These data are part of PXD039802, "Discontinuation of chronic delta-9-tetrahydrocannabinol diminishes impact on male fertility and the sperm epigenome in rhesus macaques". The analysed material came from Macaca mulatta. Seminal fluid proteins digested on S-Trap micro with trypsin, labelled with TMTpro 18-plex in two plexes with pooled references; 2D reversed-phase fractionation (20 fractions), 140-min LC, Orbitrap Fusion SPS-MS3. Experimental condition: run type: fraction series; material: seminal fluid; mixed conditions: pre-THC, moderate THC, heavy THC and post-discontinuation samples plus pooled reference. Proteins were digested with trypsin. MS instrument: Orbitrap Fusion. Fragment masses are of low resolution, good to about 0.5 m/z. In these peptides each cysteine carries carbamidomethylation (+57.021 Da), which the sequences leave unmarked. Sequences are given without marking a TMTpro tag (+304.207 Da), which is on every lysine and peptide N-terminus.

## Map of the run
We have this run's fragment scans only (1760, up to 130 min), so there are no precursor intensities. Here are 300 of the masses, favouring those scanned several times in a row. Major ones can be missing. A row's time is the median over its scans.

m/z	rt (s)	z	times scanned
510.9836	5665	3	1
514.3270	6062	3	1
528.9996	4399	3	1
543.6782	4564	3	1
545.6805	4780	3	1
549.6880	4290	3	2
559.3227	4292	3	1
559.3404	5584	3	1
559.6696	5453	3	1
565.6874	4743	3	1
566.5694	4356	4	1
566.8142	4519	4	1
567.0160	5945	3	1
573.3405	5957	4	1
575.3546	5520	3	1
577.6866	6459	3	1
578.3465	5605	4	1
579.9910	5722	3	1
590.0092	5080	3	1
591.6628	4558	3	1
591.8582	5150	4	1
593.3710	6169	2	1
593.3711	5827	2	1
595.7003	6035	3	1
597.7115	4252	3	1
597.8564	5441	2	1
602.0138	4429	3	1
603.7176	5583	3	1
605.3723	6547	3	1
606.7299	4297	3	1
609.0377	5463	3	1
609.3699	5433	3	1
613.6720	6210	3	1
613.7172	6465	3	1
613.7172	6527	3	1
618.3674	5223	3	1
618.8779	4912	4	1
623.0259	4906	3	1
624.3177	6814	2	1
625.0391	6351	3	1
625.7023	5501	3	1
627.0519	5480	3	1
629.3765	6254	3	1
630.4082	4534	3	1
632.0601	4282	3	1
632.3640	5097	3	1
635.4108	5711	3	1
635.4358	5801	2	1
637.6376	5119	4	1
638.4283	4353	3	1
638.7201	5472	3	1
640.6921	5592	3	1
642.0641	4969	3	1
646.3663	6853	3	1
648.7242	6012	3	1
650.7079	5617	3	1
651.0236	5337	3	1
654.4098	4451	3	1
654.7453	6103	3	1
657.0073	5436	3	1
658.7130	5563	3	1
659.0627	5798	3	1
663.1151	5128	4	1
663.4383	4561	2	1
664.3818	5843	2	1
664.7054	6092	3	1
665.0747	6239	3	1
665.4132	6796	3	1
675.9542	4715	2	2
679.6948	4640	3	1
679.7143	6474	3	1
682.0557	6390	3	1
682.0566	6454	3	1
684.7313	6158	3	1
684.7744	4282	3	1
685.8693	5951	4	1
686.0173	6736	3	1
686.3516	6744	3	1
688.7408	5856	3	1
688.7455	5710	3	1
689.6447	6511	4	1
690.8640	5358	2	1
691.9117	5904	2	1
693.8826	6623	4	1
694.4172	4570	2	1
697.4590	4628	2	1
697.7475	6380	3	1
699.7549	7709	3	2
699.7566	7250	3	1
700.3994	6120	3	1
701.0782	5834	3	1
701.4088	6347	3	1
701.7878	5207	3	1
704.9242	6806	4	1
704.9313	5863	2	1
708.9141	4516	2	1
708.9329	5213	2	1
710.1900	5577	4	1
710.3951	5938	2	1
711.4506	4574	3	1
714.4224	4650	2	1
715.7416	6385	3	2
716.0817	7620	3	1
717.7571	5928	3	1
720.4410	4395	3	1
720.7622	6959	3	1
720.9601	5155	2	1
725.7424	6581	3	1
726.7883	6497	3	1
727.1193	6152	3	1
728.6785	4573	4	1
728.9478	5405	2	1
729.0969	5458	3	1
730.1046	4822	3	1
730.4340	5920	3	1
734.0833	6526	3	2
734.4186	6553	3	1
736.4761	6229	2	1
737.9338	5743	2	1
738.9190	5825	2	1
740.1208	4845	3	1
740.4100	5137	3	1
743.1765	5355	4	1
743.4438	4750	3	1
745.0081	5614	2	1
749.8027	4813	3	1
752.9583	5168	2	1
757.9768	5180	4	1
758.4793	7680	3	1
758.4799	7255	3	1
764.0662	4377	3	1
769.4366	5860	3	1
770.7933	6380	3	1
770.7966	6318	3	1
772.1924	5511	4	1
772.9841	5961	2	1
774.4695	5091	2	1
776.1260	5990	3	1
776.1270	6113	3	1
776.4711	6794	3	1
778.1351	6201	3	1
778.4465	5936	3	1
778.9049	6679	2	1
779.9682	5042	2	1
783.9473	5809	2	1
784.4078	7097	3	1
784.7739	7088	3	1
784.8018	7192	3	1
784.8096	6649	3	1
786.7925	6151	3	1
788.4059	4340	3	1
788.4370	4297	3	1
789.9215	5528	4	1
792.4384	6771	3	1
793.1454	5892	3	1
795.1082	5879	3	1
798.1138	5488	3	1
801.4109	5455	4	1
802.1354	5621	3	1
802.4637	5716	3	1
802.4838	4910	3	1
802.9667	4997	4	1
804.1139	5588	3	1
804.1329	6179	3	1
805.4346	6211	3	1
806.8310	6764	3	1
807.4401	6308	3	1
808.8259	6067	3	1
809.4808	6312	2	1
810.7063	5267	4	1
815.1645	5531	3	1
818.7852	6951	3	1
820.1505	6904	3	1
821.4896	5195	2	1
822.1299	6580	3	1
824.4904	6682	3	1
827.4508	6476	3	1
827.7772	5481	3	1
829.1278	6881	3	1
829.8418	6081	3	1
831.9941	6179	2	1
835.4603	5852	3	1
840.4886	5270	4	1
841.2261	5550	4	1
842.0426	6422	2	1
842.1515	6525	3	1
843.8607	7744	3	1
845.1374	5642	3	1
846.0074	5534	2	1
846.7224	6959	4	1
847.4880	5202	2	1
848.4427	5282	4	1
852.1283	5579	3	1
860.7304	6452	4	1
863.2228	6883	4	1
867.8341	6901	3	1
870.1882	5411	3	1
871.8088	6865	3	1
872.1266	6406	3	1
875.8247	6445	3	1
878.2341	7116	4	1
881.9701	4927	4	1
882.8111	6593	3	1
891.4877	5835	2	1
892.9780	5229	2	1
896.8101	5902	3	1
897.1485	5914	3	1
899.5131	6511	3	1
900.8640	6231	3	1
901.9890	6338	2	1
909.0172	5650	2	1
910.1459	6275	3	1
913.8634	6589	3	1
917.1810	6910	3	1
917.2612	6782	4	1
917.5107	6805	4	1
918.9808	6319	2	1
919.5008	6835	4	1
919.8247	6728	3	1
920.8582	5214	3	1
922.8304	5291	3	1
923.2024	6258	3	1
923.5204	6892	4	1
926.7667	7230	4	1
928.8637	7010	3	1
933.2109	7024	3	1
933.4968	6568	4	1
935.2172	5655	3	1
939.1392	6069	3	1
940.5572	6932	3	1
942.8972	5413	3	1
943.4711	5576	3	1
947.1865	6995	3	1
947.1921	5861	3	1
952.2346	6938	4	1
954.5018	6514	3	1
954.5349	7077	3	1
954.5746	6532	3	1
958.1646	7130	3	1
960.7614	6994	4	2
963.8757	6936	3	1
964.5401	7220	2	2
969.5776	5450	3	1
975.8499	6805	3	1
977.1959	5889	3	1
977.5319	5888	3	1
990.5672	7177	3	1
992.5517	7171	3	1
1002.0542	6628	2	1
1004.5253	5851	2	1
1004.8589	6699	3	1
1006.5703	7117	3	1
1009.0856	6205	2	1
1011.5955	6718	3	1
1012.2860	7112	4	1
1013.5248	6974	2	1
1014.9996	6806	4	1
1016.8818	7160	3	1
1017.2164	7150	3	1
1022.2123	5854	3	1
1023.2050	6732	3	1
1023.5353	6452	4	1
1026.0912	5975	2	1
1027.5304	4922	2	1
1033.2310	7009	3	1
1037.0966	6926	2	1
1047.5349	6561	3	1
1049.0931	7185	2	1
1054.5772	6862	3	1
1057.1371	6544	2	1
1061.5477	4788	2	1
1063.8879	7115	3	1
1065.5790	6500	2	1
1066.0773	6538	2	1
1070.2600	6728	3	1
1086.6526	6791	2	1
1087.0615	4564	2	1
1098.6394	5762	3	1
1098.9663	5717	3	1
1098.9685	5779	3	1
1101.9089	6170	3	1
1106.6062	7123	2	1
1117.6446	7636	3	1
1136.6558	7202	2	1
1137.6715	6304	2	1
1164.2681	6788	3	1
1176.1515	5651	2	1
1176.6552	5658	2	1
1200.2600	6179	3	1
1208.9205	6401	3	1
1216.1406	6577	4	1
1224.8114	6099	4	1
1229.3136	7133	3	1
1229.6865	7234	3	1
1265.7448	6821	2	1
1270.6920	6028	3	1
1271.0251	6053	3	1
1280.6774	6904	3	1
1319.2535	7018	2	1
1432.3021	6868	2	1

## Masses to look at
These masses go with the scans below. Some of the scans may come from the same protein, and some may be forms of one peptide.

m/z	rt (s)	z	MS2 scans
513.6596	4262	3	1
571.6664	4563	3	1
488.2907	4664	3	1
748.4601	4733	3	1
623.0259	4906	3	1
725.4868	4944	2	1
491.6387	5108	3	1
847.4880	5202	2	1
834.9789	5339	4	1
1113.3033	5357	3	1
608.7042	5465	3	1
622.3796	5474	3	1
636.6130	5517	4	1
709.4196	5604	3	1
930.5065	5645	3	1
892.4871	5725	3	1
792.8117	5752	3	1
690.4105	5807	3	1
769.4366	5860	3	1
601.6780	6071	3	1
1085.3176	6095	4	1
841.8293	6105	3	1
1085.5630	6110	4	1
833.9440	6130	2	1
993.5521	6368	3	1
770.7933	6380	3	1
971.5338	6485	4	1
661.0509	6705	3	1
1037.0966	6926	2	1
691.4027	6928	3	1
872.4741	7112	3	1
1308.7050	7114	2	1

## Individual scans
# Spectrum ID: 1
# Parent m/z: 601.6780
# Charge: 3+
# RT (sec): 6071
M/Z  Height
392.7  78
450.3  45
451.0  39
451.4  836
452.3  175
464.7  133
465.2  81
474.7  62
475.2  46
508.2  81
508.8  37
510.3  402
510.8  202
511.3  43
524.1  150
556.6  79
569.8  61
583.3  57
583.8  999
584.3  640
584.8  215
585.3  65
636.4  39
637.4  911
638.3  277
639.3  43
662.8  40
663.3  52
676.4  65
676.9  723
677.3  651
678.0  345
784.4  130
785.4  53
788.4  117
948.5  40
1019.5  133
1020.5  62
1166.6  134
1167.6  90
Putative peptide: QELICAFWK
Est. probability: 0.99
Assigned peaks: y3++ at 392.7; y1 at 451.4; y1 iso1 at 452.3; b5++ at 474.7; y5++ at 508.2; b6++ at 510.3; b7++ at 583.8; y2 at 637.4; y2 iso1 at 638.3; b8++ at 676.9; y3 at 784.4; y3 iso1 at 785.4; b4 at 788.4; b5 at 948.5; b6 at 1019.5; b6 iso1 at 1020.5; b7 at 1166.6; b7 iso1 at 1167.6

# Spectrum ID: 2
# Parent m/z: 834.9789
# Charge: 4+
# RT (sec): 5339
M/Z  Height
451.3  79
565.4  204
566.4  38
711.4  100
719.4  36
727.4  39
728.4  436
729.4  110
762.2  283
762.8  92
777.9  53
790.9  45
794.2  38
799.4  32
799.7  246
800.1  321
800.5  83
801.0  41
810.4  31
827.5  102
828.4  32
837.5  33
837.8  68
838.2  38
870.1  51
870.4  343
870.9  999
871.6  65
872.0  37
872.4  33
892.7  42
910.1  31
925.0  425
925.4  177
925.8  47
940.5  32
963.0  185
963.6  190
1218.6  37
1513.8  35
Putative peptide: LQHGYKDIFTTQNELLVYNK
Est. probability: 0.90
Assigned peaks: y1 at 451.3; y2 at 565.4; y2 iso1 at 566.4; y3-NH3 at 711.4; y3 at 728.4; y3 iso1 at 729.4; b14+++ at 762.2; b15+++ at 800.1; y4-NH3 at 810.4; y4 at 827.5; y4 iso1 at 828.4; b17+++ at 870.9; b18+++ at 925.0; y5 at 940.5; b19+++ at 963.0

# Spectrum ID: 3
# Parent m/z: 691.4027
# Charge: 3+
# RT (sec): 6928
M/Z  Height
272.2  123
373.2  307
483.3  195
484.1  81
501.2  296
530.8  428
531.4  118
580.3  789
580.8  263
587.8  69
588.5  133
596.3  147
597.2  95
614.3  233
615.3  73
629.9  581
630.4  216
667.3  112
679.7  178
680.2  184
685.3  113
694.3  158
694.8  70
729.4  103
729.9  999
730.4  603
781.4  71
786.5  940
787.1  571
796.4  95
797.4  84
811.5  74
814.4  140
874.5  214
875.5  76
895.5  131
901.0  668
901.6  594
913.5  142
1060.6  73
Putative peptide: ALVSAQWVVEALQTPR
Est. probability: 0.99
Assigned peaks: y2 at 272.2; y3 at 373.2; y4-H2O at 483.3; y4-H2O iso1 at 484.1; y4 at 501.2; b7++ at 530.8; b8++ at 580.3; b3 at 588.5; y5-H2O at 596.3; y5 at 614.3; y5 iso1 at 615.3; b9++ at 629.9; y6-H2O at 667.3; y6 at 685.3; b10++ at 694.3; b11++ at 729.9; b12++ at 786.5; y7-H2O at 796.4; y7 at 814.4; b6 at 874.5; b6 iso1 at 875.5; y8-H2O at 895.5; b14++ at 901.0; y8 at 913.5; b7 at 1060.6

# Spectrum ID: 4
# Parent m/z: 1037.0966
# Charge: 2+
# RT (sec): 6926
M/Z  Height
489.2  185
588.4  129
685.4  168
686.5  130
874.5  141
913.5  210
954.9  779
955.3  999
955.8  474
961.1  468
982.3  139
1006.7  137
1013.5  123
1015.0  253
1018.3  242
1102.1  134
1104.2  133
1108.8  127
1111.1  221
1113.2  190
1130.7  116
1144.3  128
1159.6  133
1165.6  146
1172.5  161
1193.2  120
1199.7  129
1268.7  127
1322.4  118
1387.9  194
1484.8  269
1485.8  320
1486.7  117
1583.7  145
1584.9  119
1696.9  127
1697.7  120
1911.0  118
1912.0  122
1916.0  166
Putative peptide: ALVSAQWVVEALQ[+0.9840]TPR
Est. probability: 0.40
Alternative assignments: ALVSAQWVVEALQTPR as its M+1 isotope 0.30; something else 0.30
A deamidated peptide is hard to tell from a heavier isotope of the unmodified one.
Assigned peaks (top candidate): b2 at 489.2; b3 at 588.4; b6 at 874.5; y9 at 1013.5; b8 at 1159.6; y10 at 1199.7; b10 at 1387.9; y13 at 1485.8; y13 iso1 at 1486.7

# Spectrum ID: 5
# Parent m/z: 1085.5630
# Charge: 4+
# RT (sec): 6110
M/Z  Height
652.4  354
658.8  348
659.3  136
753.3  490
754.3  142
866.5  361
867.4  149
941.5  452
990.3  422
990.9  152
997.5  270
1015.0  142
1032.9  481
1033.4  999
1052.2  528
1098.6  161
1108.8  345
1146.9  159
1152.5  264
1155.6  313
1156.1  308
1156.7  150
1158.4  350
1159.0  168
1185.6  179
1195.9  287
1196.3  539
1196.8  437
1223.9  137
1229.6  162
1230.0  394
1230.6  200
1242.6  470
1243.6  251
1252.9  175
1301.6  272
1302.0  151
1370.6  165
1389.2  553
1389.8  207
Putative peptide: EHSLIKPYQGVGSSSMPLWDFQGSTMLTSQYVR as its M+1 isotope
Est. probability: 0.65
Alternative assignments: EHSLIKPYQ[+0.9840]GVGSSSMPLWDFQGSTMLTSQYVR 0.10; something else 0.25
Assigned peaks (top candidate): y5 at 652.4; b6++ at 658.8; y6 at 753.3; y6 iso1 at 754.3; y7 at 866.5; y7 iso1 at 867.4; b20+++ at 941.5; b21+++ at 990.3; y8 at 997.5; y17++ at 1015.0; b22+++ at 1032.9; b23+++ at 1052.2; y9 at 1098.6; y28+++ or b26-H2O+++ at 1152.5; b16++ at 1155.6; b26+++ at 1158.4; y10 at 1185.6; b27+++ at 1196.3; b28+++ at 1230.0; y22-H2O++ at 1230.6; y11 at 1242.6; y11 iso1 at 1243.6; b30+++ at 1301.6; y12 at 1370.6

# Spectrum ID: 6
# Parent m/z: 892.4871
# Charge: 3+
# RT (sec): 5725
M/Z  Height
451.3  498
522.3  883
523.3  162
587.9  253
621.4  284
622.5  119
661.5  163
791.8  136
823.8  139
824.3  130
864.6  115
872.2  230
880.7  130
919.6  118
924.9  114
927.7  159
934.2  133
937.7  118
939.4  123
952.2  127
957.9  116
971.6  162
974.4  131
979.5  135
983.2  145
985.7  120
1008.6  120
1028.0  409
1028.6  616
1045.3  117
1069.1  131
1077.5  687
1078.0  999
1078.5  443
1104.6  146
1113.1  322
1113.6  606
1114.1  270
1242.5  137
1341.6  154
Putative peptide: TQGGSQ[+0.9840]TNYVLQTEELVAK
Est. probability: 0.35
Alternative assignments: TQ[+0.9840]GGSQTNYVLQTEELVAK 0.30; TQGGSQTN[+0.9840]YVLQTEELVAK 0.20; something else 0.15
Same sequence; the site is what is uncertain.
Assigned peaks (top candidate): y1 at 451.3; y2 at 522.3; y2 iso1 at 523.3; y3 at 621.4; y3 iso1 at 622.5; b12++ at 791.8; b16++ at 1028.0; b17++ at 1078.0; b18++ at 1113.1; b9 at 1242.5; b10 at 1341.6

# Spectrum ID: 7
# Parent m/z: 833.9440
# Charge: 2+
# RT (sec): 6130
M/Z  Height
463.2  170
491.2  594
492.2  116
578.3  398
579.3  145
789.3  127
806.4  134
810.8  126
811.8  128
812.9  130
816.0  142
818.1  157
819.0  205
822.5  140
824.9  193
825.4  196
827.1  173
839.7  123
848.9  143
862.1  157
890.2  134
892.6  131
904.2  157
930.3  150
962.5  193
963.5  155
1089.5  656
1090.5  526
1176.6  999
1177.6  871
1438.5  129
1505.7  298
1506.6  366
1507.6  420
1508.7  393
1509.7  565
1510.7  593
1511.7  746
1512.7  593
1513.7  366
Putative peptide: WSPWTWASSVR
Est. probability: 0.90
Assigned peaks: a1 at 463.2; b1 at 491.2; b1 iso1 at 492.2; b2 at 578.3; b2 iso1 at 579.3; y7 at 806.4; prec-H2O++ at 824.9; b5 at 962.5; y9 at 1089.5; y9 iso1 at 1090.5; y10 at 1176.6; y10 iso1 at 1177.6

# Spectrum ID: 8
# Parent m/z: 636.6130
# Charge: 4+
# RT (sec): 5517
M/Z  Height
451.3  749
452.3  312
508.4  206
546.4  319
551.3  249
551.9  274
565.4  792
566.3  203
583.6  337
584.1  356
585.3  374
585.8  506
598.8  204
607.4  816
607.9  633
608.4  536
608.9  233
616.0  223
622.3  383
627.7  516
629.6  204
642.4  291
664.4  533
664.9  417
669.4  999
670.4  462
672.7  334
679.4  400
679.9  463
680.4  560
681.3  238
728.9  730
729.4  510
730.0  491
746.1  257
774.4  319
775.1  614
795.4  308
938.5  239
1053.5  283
Putative peptide: FLDN[+0.9840]GGSGYILKPHFLR
Est. probability: 0.90
Assigned peaks: y6++ at 551.3; b2 at 565.4; b2 iso1 at 566.3; y14+++ at 622.3; y8++ at 664.4; y5 at 669.4; y5 iso1 at 670.4; b3 at 680.4; b3 iso1 at 681.3; y9++ at 746.1; y10++ at 774.4; b4 at 795.4; b12++ at 938.5; b8 at 1053.5

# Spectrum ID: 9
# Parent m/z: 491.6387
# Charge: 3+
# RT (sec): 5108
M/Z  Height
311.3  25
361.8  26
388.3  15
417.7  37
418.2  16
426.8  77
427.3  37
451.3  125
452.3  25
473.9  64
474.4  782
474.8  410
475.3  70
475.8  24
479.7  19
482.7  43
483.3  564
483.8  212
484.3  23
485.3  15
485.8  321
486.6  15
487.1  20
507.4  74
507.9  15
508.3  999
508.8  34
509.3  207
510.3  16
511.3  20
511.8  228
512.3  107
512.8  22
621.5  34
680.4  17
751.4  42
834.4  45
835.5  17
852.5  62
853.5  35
Putative peptide: DFIATLGK
Est. probability: 0.98
Assigned peaks: y3++ at 311.3; y4++ at 361.8; b5-H2O++ at 417.7; b5++ at 426.8; y1 at 451.3; y1 iso1 at 452.3; b6-H2O++ at 474.4; b6++ at 483.3; prec-H2O+++ at 485.8; y2 at 508.3; b7++ at 511.8; y3 at 621.5; b3 at 680.4; b4 at 751.4; b5-H2O at 834.4; b5-H2O iso1 at 835.5; b5 at 852.5; b5 iso1 at 853.5

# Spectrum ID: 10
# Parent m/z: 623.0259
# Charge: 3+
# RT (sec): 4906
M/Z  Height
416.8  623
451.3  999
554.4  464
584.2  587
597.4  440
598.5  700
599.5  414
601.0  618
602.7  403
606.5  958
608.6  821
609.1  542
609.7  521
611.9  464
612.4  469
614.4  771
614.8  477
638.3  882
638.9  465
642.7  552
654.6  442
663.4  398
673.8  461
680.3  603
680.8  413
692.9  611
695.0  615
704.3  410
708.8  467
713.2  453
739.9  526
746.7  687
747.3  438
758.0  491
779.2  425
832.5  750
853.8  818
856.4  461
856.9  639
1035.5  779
Putative peptide: FVGPGCLPHFK
Est. probability: 0.90
Assigned peaks: y1 at 451.3; y2 at 598.5; b10++ or y10++ at 708.8; y4 at 832.5; b7 at 1035.5

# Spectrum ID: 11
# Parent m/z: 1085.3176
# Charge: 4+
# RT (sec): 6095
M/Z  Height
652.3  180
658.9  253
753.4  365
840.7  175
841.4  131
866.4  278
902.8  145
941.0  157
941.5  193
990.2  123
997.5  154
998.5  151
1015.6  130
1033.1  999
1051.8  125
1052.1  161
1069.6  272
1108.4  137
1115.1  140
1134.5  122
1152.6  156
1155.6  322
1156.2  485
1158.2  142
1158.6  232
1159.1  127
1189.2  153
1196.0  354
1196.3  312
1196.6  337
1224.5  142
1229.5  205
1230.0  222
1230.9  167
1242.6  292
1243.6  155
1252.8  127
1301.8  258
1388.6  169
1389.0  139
Putative peptide: EHSLIKPYQGVGSSSMPLWDFQGSTMLTSQYVR
Est. probability: 0.90
Assigned peaks: y5 at 652.3; b6++ at 658.9; y6 at 753.4; y7 at 866.4; y8 at 997.5; b22+++ at 1033.1; b23+++ at 1052.1; b16++ at 1155.6; y20-H2O++ or b26+++ at 1158.6; b27+++ at 1196.0; b28+++ at 1230.0; y11 at 1242.6; y11 iso1 at 1243.6; b32+++ at 1389.0

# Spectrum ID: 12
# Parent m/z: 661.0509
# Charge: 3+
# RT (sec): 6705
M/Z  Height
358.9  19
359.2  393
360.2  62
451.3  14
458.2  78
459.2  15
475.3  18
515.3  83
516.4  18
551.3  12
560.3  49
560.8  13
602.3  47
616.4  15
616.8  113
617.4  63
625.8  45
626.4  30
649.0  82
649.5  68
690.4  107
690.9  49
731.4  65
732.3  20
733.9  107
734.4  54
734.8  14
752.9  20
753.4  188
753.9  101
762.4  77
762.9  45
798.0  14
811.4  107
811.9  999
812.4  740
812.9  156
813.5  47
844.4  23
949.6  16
Putative peptide: LLIYAASTLQ[+0.9840]SGVPSR
Est. probability: 0.90
Assigned peaks: y3 at 359.2; y3 iso1 at 360.2; y4 at 458.2; y4 iso1 at 459.2; y5 at 515.3; y5 iso1 at 516.4; y6 at 602.3; b9-H2O++ at 616.8; b9++ at 625.8; b10++ at 690.4; y7 at 731.4; y7 iso1 at 732.3; b11++ at 733.9; b12-H2O++ at 753.4; b12++ at 762.4; b13++ at 811.9; y8 at 844.4; b6 at 949.6

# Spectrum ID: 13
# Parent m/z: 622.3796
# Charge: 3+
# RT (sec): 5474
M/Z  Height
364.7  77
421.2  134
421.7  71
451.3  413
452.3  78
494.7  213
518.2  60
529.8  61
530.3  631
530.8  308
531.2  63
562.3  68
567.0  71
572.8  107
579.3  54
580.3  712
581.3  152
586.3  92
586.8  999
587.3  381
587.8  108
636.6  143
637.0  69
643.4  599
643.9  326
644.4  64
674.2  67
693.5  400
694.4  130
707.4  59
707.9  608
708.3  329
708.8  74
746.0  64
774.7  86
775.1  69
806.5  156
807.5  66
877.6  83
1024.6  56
Putative peptide: SGAAHLFALLEK
Est. probability: 0.99
Assigned peaks: b5++ at 364.7; b6++ or a2 at 421.2; y1 at 451.3; y1 iso1 at 452.3; b7++ at 494.7; b8++ at 530.3; y2-H2O at 562.3; y2 at 580.3; y2 iso1 at 581.3; b9++ at 586.8; b10++ at 643.4; y3 at 693.5; y3 iso1 at 694.4; b11++ at 707.9; y4 at 806.5; y4 iso1 at 807.5; y5 at 877.6; y6 at 1024.6

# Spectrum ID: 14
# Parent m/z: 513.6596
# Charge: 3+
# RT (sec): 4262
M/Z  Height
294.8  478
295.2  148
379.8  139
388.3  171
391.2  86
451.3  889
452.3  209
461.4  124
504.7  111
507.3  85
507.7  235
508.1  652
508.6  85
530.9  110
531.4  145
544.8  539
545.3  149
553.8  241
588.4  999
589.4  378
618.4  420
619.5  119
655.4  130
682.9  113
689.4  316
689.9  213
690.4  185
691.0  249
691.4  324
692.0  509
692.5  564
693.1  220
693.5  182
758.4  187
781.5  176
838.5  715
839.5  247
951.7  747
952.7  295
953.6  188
Putative peptide: LSLYGIHK
Est. probability: 0.98
Assigned peaks: y2++ at 294.8; y4++ at 379.8; b4++ at 391.2; y1 at 451.3; y1 iso1 at 452.3; y5++ at 461.4; prec-H2O+++ at 508.1; b7++ at 544.8; y2 at 588.4; y2 iso1 at 589.4; b3 at 618.4; b3 iso1 at 619.5; y4 at 758.4; b4 at 781.5; b5 at 838.5; b5 iso1 at 839.5; b6 at 951.7; b6 iso1 at 952.7

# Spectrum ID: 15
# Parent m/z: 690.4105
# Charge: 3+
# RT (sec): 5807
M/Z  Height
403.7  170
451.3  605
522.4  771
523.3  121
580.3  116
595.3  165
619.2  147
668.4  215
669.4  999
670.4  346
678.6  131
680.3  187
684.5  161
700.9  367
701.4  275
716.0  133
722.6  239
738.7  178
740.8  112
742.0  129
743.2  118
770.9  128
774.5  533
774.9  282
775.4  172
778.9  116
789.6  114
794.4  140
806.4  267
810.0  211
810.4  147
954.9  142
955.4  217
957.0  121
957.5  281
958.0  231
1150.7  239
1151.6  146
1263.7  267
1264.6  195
Putative peptide: AGFLTIGADLHFAK
Est. probability: 0.99
Assigned peaks: y1 at 451.3; y2 at 522.4; y2 iso1 at 523.3; b3 at 580.3; y3 at 669.4; y3 iso1 at 670.4; prec-H2O+++ at 684.5; b11++ at 700.9; b12++ at 774.5; b5 at 794.4; y4 at 806.4; b13++ or y12-H2O++ at 810.0; b9 at 1150.7; b9 iso1 at 1151.6; b10 at 1263.7; b10 iso1 at 1264.6

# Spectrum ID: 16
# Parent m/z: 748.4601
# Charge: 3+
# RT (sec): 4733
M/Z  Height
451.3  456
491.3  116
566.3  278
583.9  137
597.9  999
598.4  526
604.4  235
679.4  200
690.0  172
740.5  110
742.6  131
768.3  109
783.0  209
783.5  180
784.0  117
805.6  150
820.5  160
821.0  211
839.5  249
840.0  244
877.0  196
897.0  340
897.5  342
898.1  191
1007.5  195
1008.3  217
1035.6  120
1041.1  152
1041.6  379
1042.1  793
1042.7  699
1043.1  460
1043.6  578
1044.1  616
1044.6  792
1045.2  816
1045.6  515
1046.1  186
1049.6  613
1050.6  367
Putative peptide: SVLGTKPSWIDK
Est. probability: 0.99
Assigned peaks: y1 at 451.3; b2 at 491.3; y2 at 566.3; b6++ at 597.9; b3 at 604.4; y3 at 679.4; b8++ at 690.0; prec-H2O+++ at 742.6; b9++ or y8-H2O++ at 783.0; y9++ at 820.5; b10++ at 839.5; y10++ at 877.0; b11++ at 897.5; y6 at 1049.6; y6 iso1 at 1050.6

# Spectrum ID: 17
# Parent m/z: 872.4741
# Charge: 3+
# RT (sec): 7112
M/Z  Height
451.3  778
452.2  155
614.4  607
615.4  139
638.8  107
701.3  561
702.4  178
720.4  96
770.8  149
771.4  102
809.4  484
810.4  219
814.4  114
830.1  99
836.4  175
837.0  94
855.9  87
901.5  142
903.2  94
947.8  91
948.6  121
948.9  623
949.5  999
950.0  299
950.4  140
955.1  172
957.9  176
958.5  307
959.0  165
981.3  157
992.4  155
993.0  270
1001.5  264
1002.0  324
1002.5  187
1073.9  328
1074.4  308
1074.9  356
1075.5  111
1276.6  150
Putative peptide: DFLEPLSGLYTCTLSYK
Est. probability: 0.99
Assigned peaks: y1 at 451.3; y1 iso1 at 452.2; y2 at 614.4; y2 iso1 at 615.4; b9++ at 638.8; y3 at 701.3; y3 iso1 at 702.4; b10++ at 720.4; b11++ at 770.8; b4 at 809.4; b4 iso1 at 810.4; y4 at 814.4; y12++ at 855.9; b13++ at 901.5; b14-H2O++ at 948.9; b14++ at 958.5; b15-H2O++ at 992.4; b15++ at 1002.0; b16-H2O++ at 1073.9; b9 at 1276.6

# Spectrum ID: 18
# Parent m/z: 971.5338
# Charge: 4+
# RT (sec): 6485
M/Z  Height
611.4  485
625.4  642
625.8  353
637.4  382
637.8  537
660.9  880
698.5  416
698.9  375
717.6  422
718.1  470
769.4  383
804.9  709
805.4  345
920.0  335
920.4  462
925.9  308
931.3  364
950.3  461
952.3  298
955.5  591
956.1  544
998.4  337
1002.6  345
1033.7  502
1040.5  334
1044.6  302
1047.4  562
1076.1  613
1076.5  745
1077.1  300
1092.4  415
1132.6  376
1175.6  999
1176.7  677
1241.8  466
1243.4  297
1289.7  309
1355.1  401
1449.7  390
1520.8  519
Putative peptide: KLVNSVAGCADDALAGLVACNPNLQLLQGHR
Est. probability: 0.90
Assigned peaks: b6++ at 625.4; b12++ at 920.0; y17++ at 931.3; b13++ at 955.5; b15++ at 1047.4; b16++ at 1076.5; b17++ at 1132.6; y10 at 1175.6; y10 iso1 at 1176.7; y11 at 1289.7; b21++ at 1355.1; y12 at 1449.7; y13 at 1520.8

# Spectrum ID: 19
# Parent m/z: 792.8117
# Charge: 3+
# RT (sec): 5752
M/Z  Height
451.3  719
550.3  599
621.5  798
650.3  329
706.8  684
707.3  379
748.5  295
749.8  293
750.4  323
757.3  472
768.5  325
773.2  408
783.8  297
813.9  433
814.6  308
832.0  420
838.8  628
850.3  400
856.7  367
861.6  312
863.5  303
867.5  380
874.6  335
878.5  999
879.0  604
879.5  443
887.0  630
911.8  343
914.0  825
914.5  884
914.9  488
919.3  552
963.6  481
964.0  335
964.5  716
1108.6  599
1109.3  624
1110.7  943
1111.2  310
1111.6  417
Putative peptide: WDKNFLTLEAVK
Est. probability: 0.98
Assigned peaks: y1 at 451.3; y2 at 550.3; y3 at 621.5; b5++ at 650.3; b6++ at 706.8; b7-H2O++ at 748.5; y4 at 750.4; b7++ at 757.3; b8++ at 813.9; y5 at 863.5; b9++ at 878.5; b10++ at 914.5; b11++ at 963.6; y6 at 964.5

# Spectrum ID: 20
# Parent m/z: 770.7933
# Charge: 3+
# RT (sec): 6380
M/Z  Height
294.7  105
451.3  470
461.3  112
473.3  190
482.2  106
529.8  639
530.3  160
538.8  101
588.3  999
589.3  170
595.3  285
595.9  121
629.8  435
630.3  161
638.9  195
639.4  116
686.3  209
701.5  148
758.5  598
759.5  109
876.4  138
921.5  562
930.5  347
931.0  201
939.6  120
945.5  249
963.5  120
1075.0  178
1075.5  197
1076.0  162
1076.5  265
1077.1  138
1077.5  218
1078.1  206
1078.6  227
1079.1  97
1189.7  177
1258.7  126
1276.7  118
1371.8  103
Against scan 14, this peptide measures about 771.40 Da heavier. Recurring here: scan 14's y1, y2, y2++, y4 and y5++. Moved by the same mass, divided by the ion's charge: that scan's b7++ to 930.5 (b14++ here).
Putative peptide: ELSELSLLSLYGIHK
Est. probability: 0.99
Assigned peaks: y2++ at 294.7; y1 at 451.3; y5++ at 461.3; b6++ at 482.2; b7-H2O++ at 529.8; b7++ at 538.8; y2 at 588.3; y2 iso1 at 589.3; b8++ at 595.3; b9-H2O++ at 629.8; b9++ at 638.9; b10-H2O++ at 686.3; y3 at 701.5; y4 at 758.5; y4 iso1 at 759.5; b5 at 876.4; y5 at 921.5; b14++ at 930.5; b6-H2O at 945.5; b6 at 963.5; b7 at 1076.5; b8 at 1189.7; b9-H2O at 1258.7; b9 at 1276.7; b10-H2O at 1371.8

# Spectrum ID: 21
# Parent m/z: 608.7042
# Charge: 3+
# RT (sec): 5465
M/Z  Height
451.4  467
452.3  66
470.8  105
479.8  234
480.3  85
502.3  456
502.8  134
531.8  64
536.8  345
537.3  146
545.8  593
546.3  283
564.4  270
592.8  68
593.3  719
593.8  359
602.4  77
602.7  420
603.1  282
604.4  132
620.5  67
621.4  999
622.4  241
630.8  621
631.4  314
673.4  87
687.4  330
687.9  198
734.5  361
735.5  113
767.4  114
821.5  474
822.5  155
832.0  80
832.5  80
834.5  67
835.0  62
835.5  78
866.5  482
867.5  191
Putative peptide: LADYVHSLGLK
Est. probability: 0.99
Assigned peaks: y1 at 451.4; y1 iso1 at 452.3; y6-H2O++ at 470.8; y6++ at 479.8; b6++ at 502.3; b7++ at 545.8; y2 at 564.4; b3 at 604.4; y3 at 621.4; y3 iso1 at 622.4; b9++ at 630.8; b10++ at 687.4; y4 at 734.5; y4 iso1 at 735.5; b4 at 767.4; y5 at 821.5; y5 iso1 at 822.5; b5 at 866.5; b5 iso1 at 867.5

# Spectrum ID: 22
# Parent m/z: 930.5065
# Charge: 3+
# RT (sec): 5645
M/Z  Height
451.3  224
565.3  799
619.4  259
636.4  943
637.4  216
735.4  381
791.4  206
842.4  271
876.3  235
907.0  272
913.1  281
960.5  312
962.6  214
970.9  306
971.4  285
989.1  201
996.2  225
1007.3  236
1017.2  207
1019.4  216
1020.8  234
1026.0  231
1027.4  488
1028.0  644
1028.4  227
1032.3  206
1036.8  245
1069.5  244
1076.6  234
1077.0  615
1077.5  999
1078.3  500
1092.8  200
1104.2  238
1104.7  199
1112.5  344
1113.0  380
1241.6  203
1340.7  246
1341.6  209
Putative peptide: TQ[+0.9840]GGSQTNYVLQTEELVANK
Est. probability: 0.35
Alternative assignments: TQGGSQTNYVLQ[+0.9840]TEELVANK 0.25; TQGGSQTNYVLQTEELVANK as its M+1 isotope 0.15; something else 0.25
Assigned peaks (top candidate): y1 at 451.3; y2 at 565.3; y3-NH3 at 619.4; y3 at 636.4; y3 iso1 at 637.4; y4 at 735.4; b13++ at 842.4; b14++ at 907.0; y13++ at 913.1; b15-H2O++ at 962.6; b15++ at 971.4; y15++ at 1027.4; b17++ at 1077.5; b18-H2O++ at 1104.2; b18++ at 1113.0

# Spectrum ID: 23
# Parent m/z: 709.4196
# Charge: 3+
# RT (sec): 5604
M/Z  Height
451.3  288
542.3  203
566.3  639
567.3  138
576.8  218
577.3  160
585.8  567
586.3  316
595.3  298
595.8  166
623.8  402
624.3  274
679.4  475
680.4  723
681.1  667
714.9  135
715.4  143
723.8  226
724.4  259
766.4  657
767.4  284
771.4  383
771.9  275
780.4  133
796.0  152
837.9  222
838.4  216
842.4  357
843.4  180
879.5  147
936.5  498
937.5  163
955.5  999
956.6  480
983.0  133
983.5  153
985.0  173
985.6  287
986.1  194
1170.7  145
Putative peptide: no reliable match

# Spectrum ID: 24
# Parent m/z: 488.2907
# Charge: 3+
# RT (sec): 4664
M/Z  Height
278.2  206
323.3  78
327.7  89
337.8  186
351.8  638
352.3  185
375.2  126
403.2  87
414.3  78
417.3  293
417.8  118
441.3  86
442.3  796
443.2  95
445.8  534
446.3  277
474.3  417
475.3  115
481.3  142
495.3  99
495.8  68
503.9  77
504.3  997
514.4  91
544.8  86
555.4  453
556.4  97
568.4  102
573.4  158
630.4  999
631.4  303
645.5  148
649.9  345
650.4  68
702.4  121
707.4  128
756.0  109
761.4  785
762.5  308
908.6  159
Putative peptide: HLFMGVVSLR
Est. probability: 0.99
Assigned peaks: b2++ or y5-H2O++ at 278.2; b3++ at 351.8; y3 at 375.2; a1 at 414.3; b4++ at 417.3; b1 at 442.3; b1 iso1 at 443.2; b5++ at 445.8; y4 at 474.3; y4 iso1 at 475.3; b6++ at 495.3; b7++ at 544.8; b2 at 555.4; b2 iso1 at 556.4; y5 at 573.4; y6 at 630.4; y6 iso1 at 631.4; b3 at 702.4; y7 at 761.4; y7 iso1 at 762.5; y8 at 908.6

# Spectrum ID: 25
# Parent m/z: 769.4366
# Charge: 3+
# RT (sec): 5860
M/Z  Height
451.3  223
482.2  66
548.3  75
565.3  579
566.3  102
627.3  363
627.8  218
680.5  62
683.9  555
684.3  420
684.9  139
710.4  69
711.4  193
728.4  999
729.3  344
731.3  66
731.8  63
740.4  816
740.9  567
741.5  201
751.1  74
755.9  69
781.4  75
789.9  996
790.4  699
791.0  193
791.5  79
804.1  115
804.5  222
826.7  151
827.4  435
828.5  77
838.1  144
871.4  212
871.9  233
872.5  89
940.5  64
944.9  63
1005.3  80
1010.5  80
Relative to scan 2, this peptide measures about 1030.60 Da lighter. Shared peaks include that scan's y1, y2, y3, y4 and y5.
Putative peptide: DIFTTQNELLVYNK
Est. probability: 0.99
Assigned peaks: y1 at 451.3; y2-NH3 at 548.3; y2 at 565.3; y2 iso1 at 566.3; b8++ at 627.3; b3 at 680.5; b9++ at 683.9; y3-H2O at 710.4; y3-NH3 at 711.4; y3 at 728.4; y3 iso1 at 729.3; b10++ at 740.4; b4 at 781.4; b11++ at 789.9; y4 at 827.4; y4 iso1 at 828.5; b12++ at 871.9; y5 at 940.5; b6 at 1010.5

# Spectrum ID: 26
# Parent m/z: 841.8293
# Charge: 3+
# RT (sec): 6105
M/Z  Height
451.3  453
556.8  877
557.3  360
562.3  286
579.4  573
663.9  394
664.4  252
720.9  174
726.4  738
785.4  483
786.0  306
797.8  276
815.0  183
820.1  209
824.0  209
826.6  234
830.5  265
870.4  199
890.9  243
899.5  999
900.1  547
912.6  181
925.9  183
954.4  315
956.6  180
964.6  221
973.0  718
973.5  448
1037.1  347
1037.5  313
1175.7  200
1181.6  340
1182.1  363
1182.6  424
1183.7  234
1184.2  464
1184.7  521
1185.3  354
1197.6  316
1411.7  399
Putative peptide: KLFDTLNEDLFQK
Est. probability: 0.99
Assigned peaks: y1 at 451.3; b4++ at 556.8; y2-NH3 at 562.3; y2 at 579.4; b6++ at 663.9; b7++ at 720.9; y3 at 726.4; b8++ at 785.4; b10-H2O++ or b10-NH3++ at 890.9; b10++ at 899.5; y5 at 954.4; b11++ at 973.0; b12++ at 1037.1; y7 at 1197.6; y9 at 1411.7

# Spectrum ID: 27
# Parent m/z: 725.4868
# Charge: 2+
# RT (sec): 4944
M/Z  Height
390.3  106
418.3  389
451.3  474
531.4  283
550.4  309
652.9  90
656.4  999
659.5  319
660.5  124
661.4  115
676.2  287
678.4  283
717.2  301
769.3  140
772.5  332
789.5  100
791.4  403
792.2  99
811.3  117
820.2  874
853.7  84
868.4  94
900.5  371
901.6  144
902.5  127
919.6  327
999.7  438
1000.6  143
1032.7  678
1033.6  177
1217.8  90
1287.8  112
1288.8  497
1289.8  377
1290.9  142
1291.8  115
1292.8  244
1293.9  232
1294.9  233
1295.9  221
Putative peptide: LLQLLNK
Est. probability: 0.30
Alternative assignments: LIQILNK 0.30; IIQIINK 0.30
The I/L forms fit the peaks equally well.
Assigned peaks (top candidate): a1 at 390.3; b1 at 418.3; y1 at 451.3; b2 at 531.4; b3 at 659.5; y3 at 678.4; b4 at 772.5; y4 at 791.4; y5 at 919.6; b6 at 999.7; b6 iso1 at 1000.6; y6 at 1032.7; y6 iso1 at 1033.6

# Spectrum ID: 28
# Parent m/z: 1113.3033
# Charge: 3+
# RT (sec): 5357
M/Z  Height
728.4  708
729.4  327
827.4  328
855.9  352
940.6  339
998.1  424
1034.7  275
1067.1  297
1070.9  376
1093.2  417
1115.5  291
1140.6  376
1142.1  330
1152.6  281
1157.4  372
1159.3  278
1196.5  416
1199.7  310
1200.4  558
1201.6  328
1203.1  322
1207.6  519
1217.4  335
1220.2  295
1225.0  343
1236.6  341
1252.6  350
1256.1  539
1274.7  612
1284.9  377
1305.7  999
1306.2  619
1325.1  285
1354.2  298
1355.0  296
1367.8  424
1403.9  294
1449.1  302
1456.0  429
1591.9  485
Putative peptide: unassigned

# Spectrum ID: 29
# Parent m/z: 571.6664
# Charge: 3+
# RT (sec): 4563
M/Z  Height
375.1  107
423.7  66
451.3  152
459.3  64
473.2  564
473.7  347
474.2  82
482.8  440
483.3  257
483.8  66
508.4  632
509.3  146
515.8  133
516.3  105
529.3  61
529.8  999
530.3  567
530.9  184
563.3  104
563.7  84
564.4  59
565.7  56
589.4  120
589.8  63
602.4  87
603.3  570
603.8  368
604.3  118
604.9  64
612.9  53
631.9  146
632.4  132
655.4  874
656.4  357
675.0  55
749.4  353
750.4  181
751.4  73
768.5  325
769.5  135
Putative peptide: HCFPVIFGK
Est. probability: 0.99
Assigned peaks: b3++ at 375.1; b4++ at 423.7; y1 at 451.3; b5++ at 473.2; y6++ at 482.8; y2 at 508.4; y2 iso1 at 509.3; b6++ at 529.8; b2 at 602.4; b7++ at 603.3; b8++ at 631.9; y3 at 655.4; y3 iso1 at 656.4; b3 at 749.4; b3 iso1 at 750.4; y4 at 768.5; y4 iso1 at 769.5

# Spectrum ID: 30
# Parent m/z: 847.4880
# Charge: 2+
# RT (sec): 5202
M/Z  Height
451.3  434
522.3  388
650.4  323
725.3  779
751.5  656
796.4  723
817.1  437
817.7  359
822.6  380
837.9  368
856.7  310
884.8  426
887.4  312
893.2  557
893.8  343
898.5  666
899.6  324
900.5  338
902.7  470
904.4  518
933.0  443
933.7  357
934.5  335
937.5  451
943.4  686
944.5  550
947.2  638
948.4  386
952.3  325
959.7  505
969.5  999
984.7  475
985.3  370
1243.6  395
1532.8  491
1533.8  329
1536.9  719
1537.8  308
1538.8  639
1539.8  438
Putative peptide: CFLAFTQAK
Est. probability: 0.99
Assigned peaks: y1 at 451.3; y2 at 522.3; y3 at 650.4; b3 at 725.3; y4 at 751.5; b4 at 796.4; y5 at 898.5; y5 iso1 at 899.6; b5 at 943.4; y6 at 969.5; b8 at 1243.6

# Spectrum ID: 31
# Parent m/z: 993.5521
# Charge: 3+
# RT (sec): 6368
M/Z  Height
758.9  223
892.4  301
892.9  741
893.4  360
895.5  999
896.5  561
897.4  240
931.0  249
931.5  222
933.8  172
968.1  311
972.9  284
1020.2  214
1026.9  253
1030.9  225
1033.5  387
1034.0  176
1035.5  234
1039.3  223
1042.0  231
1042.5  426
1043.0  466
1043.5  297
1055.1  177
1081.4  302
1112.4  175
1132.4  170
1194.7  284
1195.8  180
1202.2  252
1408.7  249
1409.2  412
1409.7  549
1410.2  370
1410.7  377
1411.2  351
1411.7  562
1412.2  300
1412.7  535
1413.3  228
Putative peptide: not identified

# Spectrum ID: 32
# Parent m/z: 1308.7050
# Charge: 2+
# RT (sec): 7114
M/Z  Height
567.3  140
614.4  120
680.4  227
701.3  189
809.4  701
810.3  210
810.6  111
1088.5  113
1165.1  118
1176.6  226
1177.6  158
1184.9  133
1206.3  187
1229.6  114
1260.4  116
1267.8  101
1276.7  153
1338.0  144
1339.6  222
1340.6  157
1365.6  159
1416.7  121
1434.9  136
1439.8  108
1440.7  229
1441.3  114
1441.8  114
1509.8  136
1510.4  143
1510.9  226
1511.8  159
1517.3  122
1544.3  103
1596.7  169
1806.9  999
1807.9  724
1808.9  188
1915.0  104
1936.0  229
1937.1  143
Putative peptide: DFLEPLSGLYTCTLSYK as its M+1 isotope
Est. probability: 0.99
Assigned peaks: b2 at 567.3; y2 at 614.4; b3 at 680.4; y3 at 701.3; b4 at 809.4; b4 iso1 at 810.3; b7-H2O at 1088.5; y7 at 1176.6; y7 iso1 at 1177.6; b9 at 1276.7; y8 at 1339.6; y8 iso1 at 1340.6; b10 at 1439.8; y10 at 1509.8; y11 at 1596.7; y13 at 1806.9; y13 iso1 at 1807.9; b14 at 1915.0; y14 at 1936.0; y14 iso1 at 1937.1

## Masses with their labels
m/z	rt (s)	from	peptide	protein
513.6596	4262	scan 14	LSLYGIHK	ACP3
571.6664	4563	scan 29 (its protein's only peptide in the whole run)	HCFPVIFGK	MAGEA4 (rests on one peptide)
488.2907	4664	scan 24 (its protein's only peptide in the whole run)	HLFMGVVSLR	AHSG (rests on one peptide)
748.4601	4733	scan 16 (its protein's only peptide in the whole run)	SVLGTKPSWIDK	PLA1A (rests on one peptide)
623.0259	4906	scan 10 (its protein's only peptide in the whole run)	FVGPGCLPHFK	ACR (rests on one peptide)
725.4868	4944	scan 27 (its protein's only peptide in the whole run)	LLQLLNK (I or L uncertain)	SHOC1 (rests on one peptide)
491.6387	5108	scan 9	DFIATLGK	ACP3
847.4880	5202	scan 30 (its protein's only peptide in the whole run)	CFLAFTQAK	CLEC3B (rests on one peptide)
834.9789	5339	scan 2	LQHGYKDIFTTQNELLVYNK	SEMG2
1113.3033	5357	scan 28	not assigned	-
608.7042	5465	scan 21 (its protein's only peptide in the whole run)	LADYVHSLGLK	Alpha-galactosidase (G7N431) (rests on one peptide)
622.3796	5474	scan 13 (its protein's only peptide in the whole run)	SGAAHLFALLEK	ABCB5 (rests on one peptide)
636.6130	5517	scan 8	FLDN[+0.9840]GGSGYILKPHFLR	PLCZ1
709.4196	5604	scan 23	not assigned	-
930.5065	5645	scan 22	TQ[+0.9840]GGSQTNYVLQTEELVANK (only a guess)	SEMG2, if the peptide is right
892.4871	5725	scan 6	TQGGSQ[+0.9840]TNYVLQTEELVAK (site uncertain)	Semenogelin II (A0A5F8AN13)
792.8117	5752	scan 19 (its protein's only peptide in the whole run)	WDKNFLTLEAVK	PGM2 (rests on one peptide)
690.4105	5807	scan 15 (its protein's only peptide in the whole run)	AGFLTIGADLHFAK	PLTP (rests on one peptide)
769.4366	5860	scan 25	DIFTTQNELLVYNK	SEMG2
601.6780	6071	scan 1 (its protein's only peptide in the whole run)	QELICAFWK	ADGRE5 (rests on one peptide)
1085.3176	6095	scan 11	EHSLIKPYQGVGSSSMPLWDFQGSTMLTSQYVR	LMAN2
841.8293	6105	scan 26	KLFDTLNEDLFQK	HSPA13
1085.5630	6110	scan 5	EHSLIKPYQGVGSSSMPLWDFQGSTMLTSQYVR as its M+1 isotope (uncertain)	LMAN2, if the peptide is right
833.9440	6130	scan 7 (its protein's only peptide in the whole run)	WSPWTWASSVR	SEMA3C (rests on one peptide)
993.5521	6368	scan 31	not assigned	-
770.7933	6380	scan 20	ELSELSLLSLYGIHK	ACP3
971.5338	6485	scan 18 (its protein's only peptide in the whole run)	KLVNSVAGCADDALAGLVACNPNLQLLQGHR	TKFC (rests on one peptide)
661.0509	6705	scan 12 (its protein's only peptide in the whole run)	LLIYAASTLQ[+0.9840]SGVPSR	Ig-like domain-containing protein (A0A5F8A539) (rests on one peptide)
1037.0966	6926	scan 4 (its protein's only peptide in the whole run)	ALVSAQWVVEALQ[+0.9840]TPR (only a guess)	MPST, if the peptide is right (rests on one peptide)
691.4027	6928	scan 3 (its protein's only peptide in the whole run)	ALVSAQWVVEALQTPR	MPST (rests on one peptide)
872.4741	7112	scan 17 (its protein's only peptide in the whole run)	DFLEPLSGLYTCTLSYK	ZPBP2 (rests on one peptide)
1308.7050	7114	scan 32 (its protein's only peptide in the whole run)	DFLEPLSGLYTCTLSYK as its M+1 isotope	ZPBP2 (rests on one peptide)

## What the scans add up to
- Scans 2 and 25: 2 peptides of Semenogelin-2 (SEMG2, Q95196). These scans cover residues 250-269 of its 706 residues. Scan 22 may belong here too.
- Scans 9, 14 and 20: 3 peptides of acid phosphatase (ACP3, F7FVP6). These scans cover residues 186-193 and 237-251 of its 418 residues.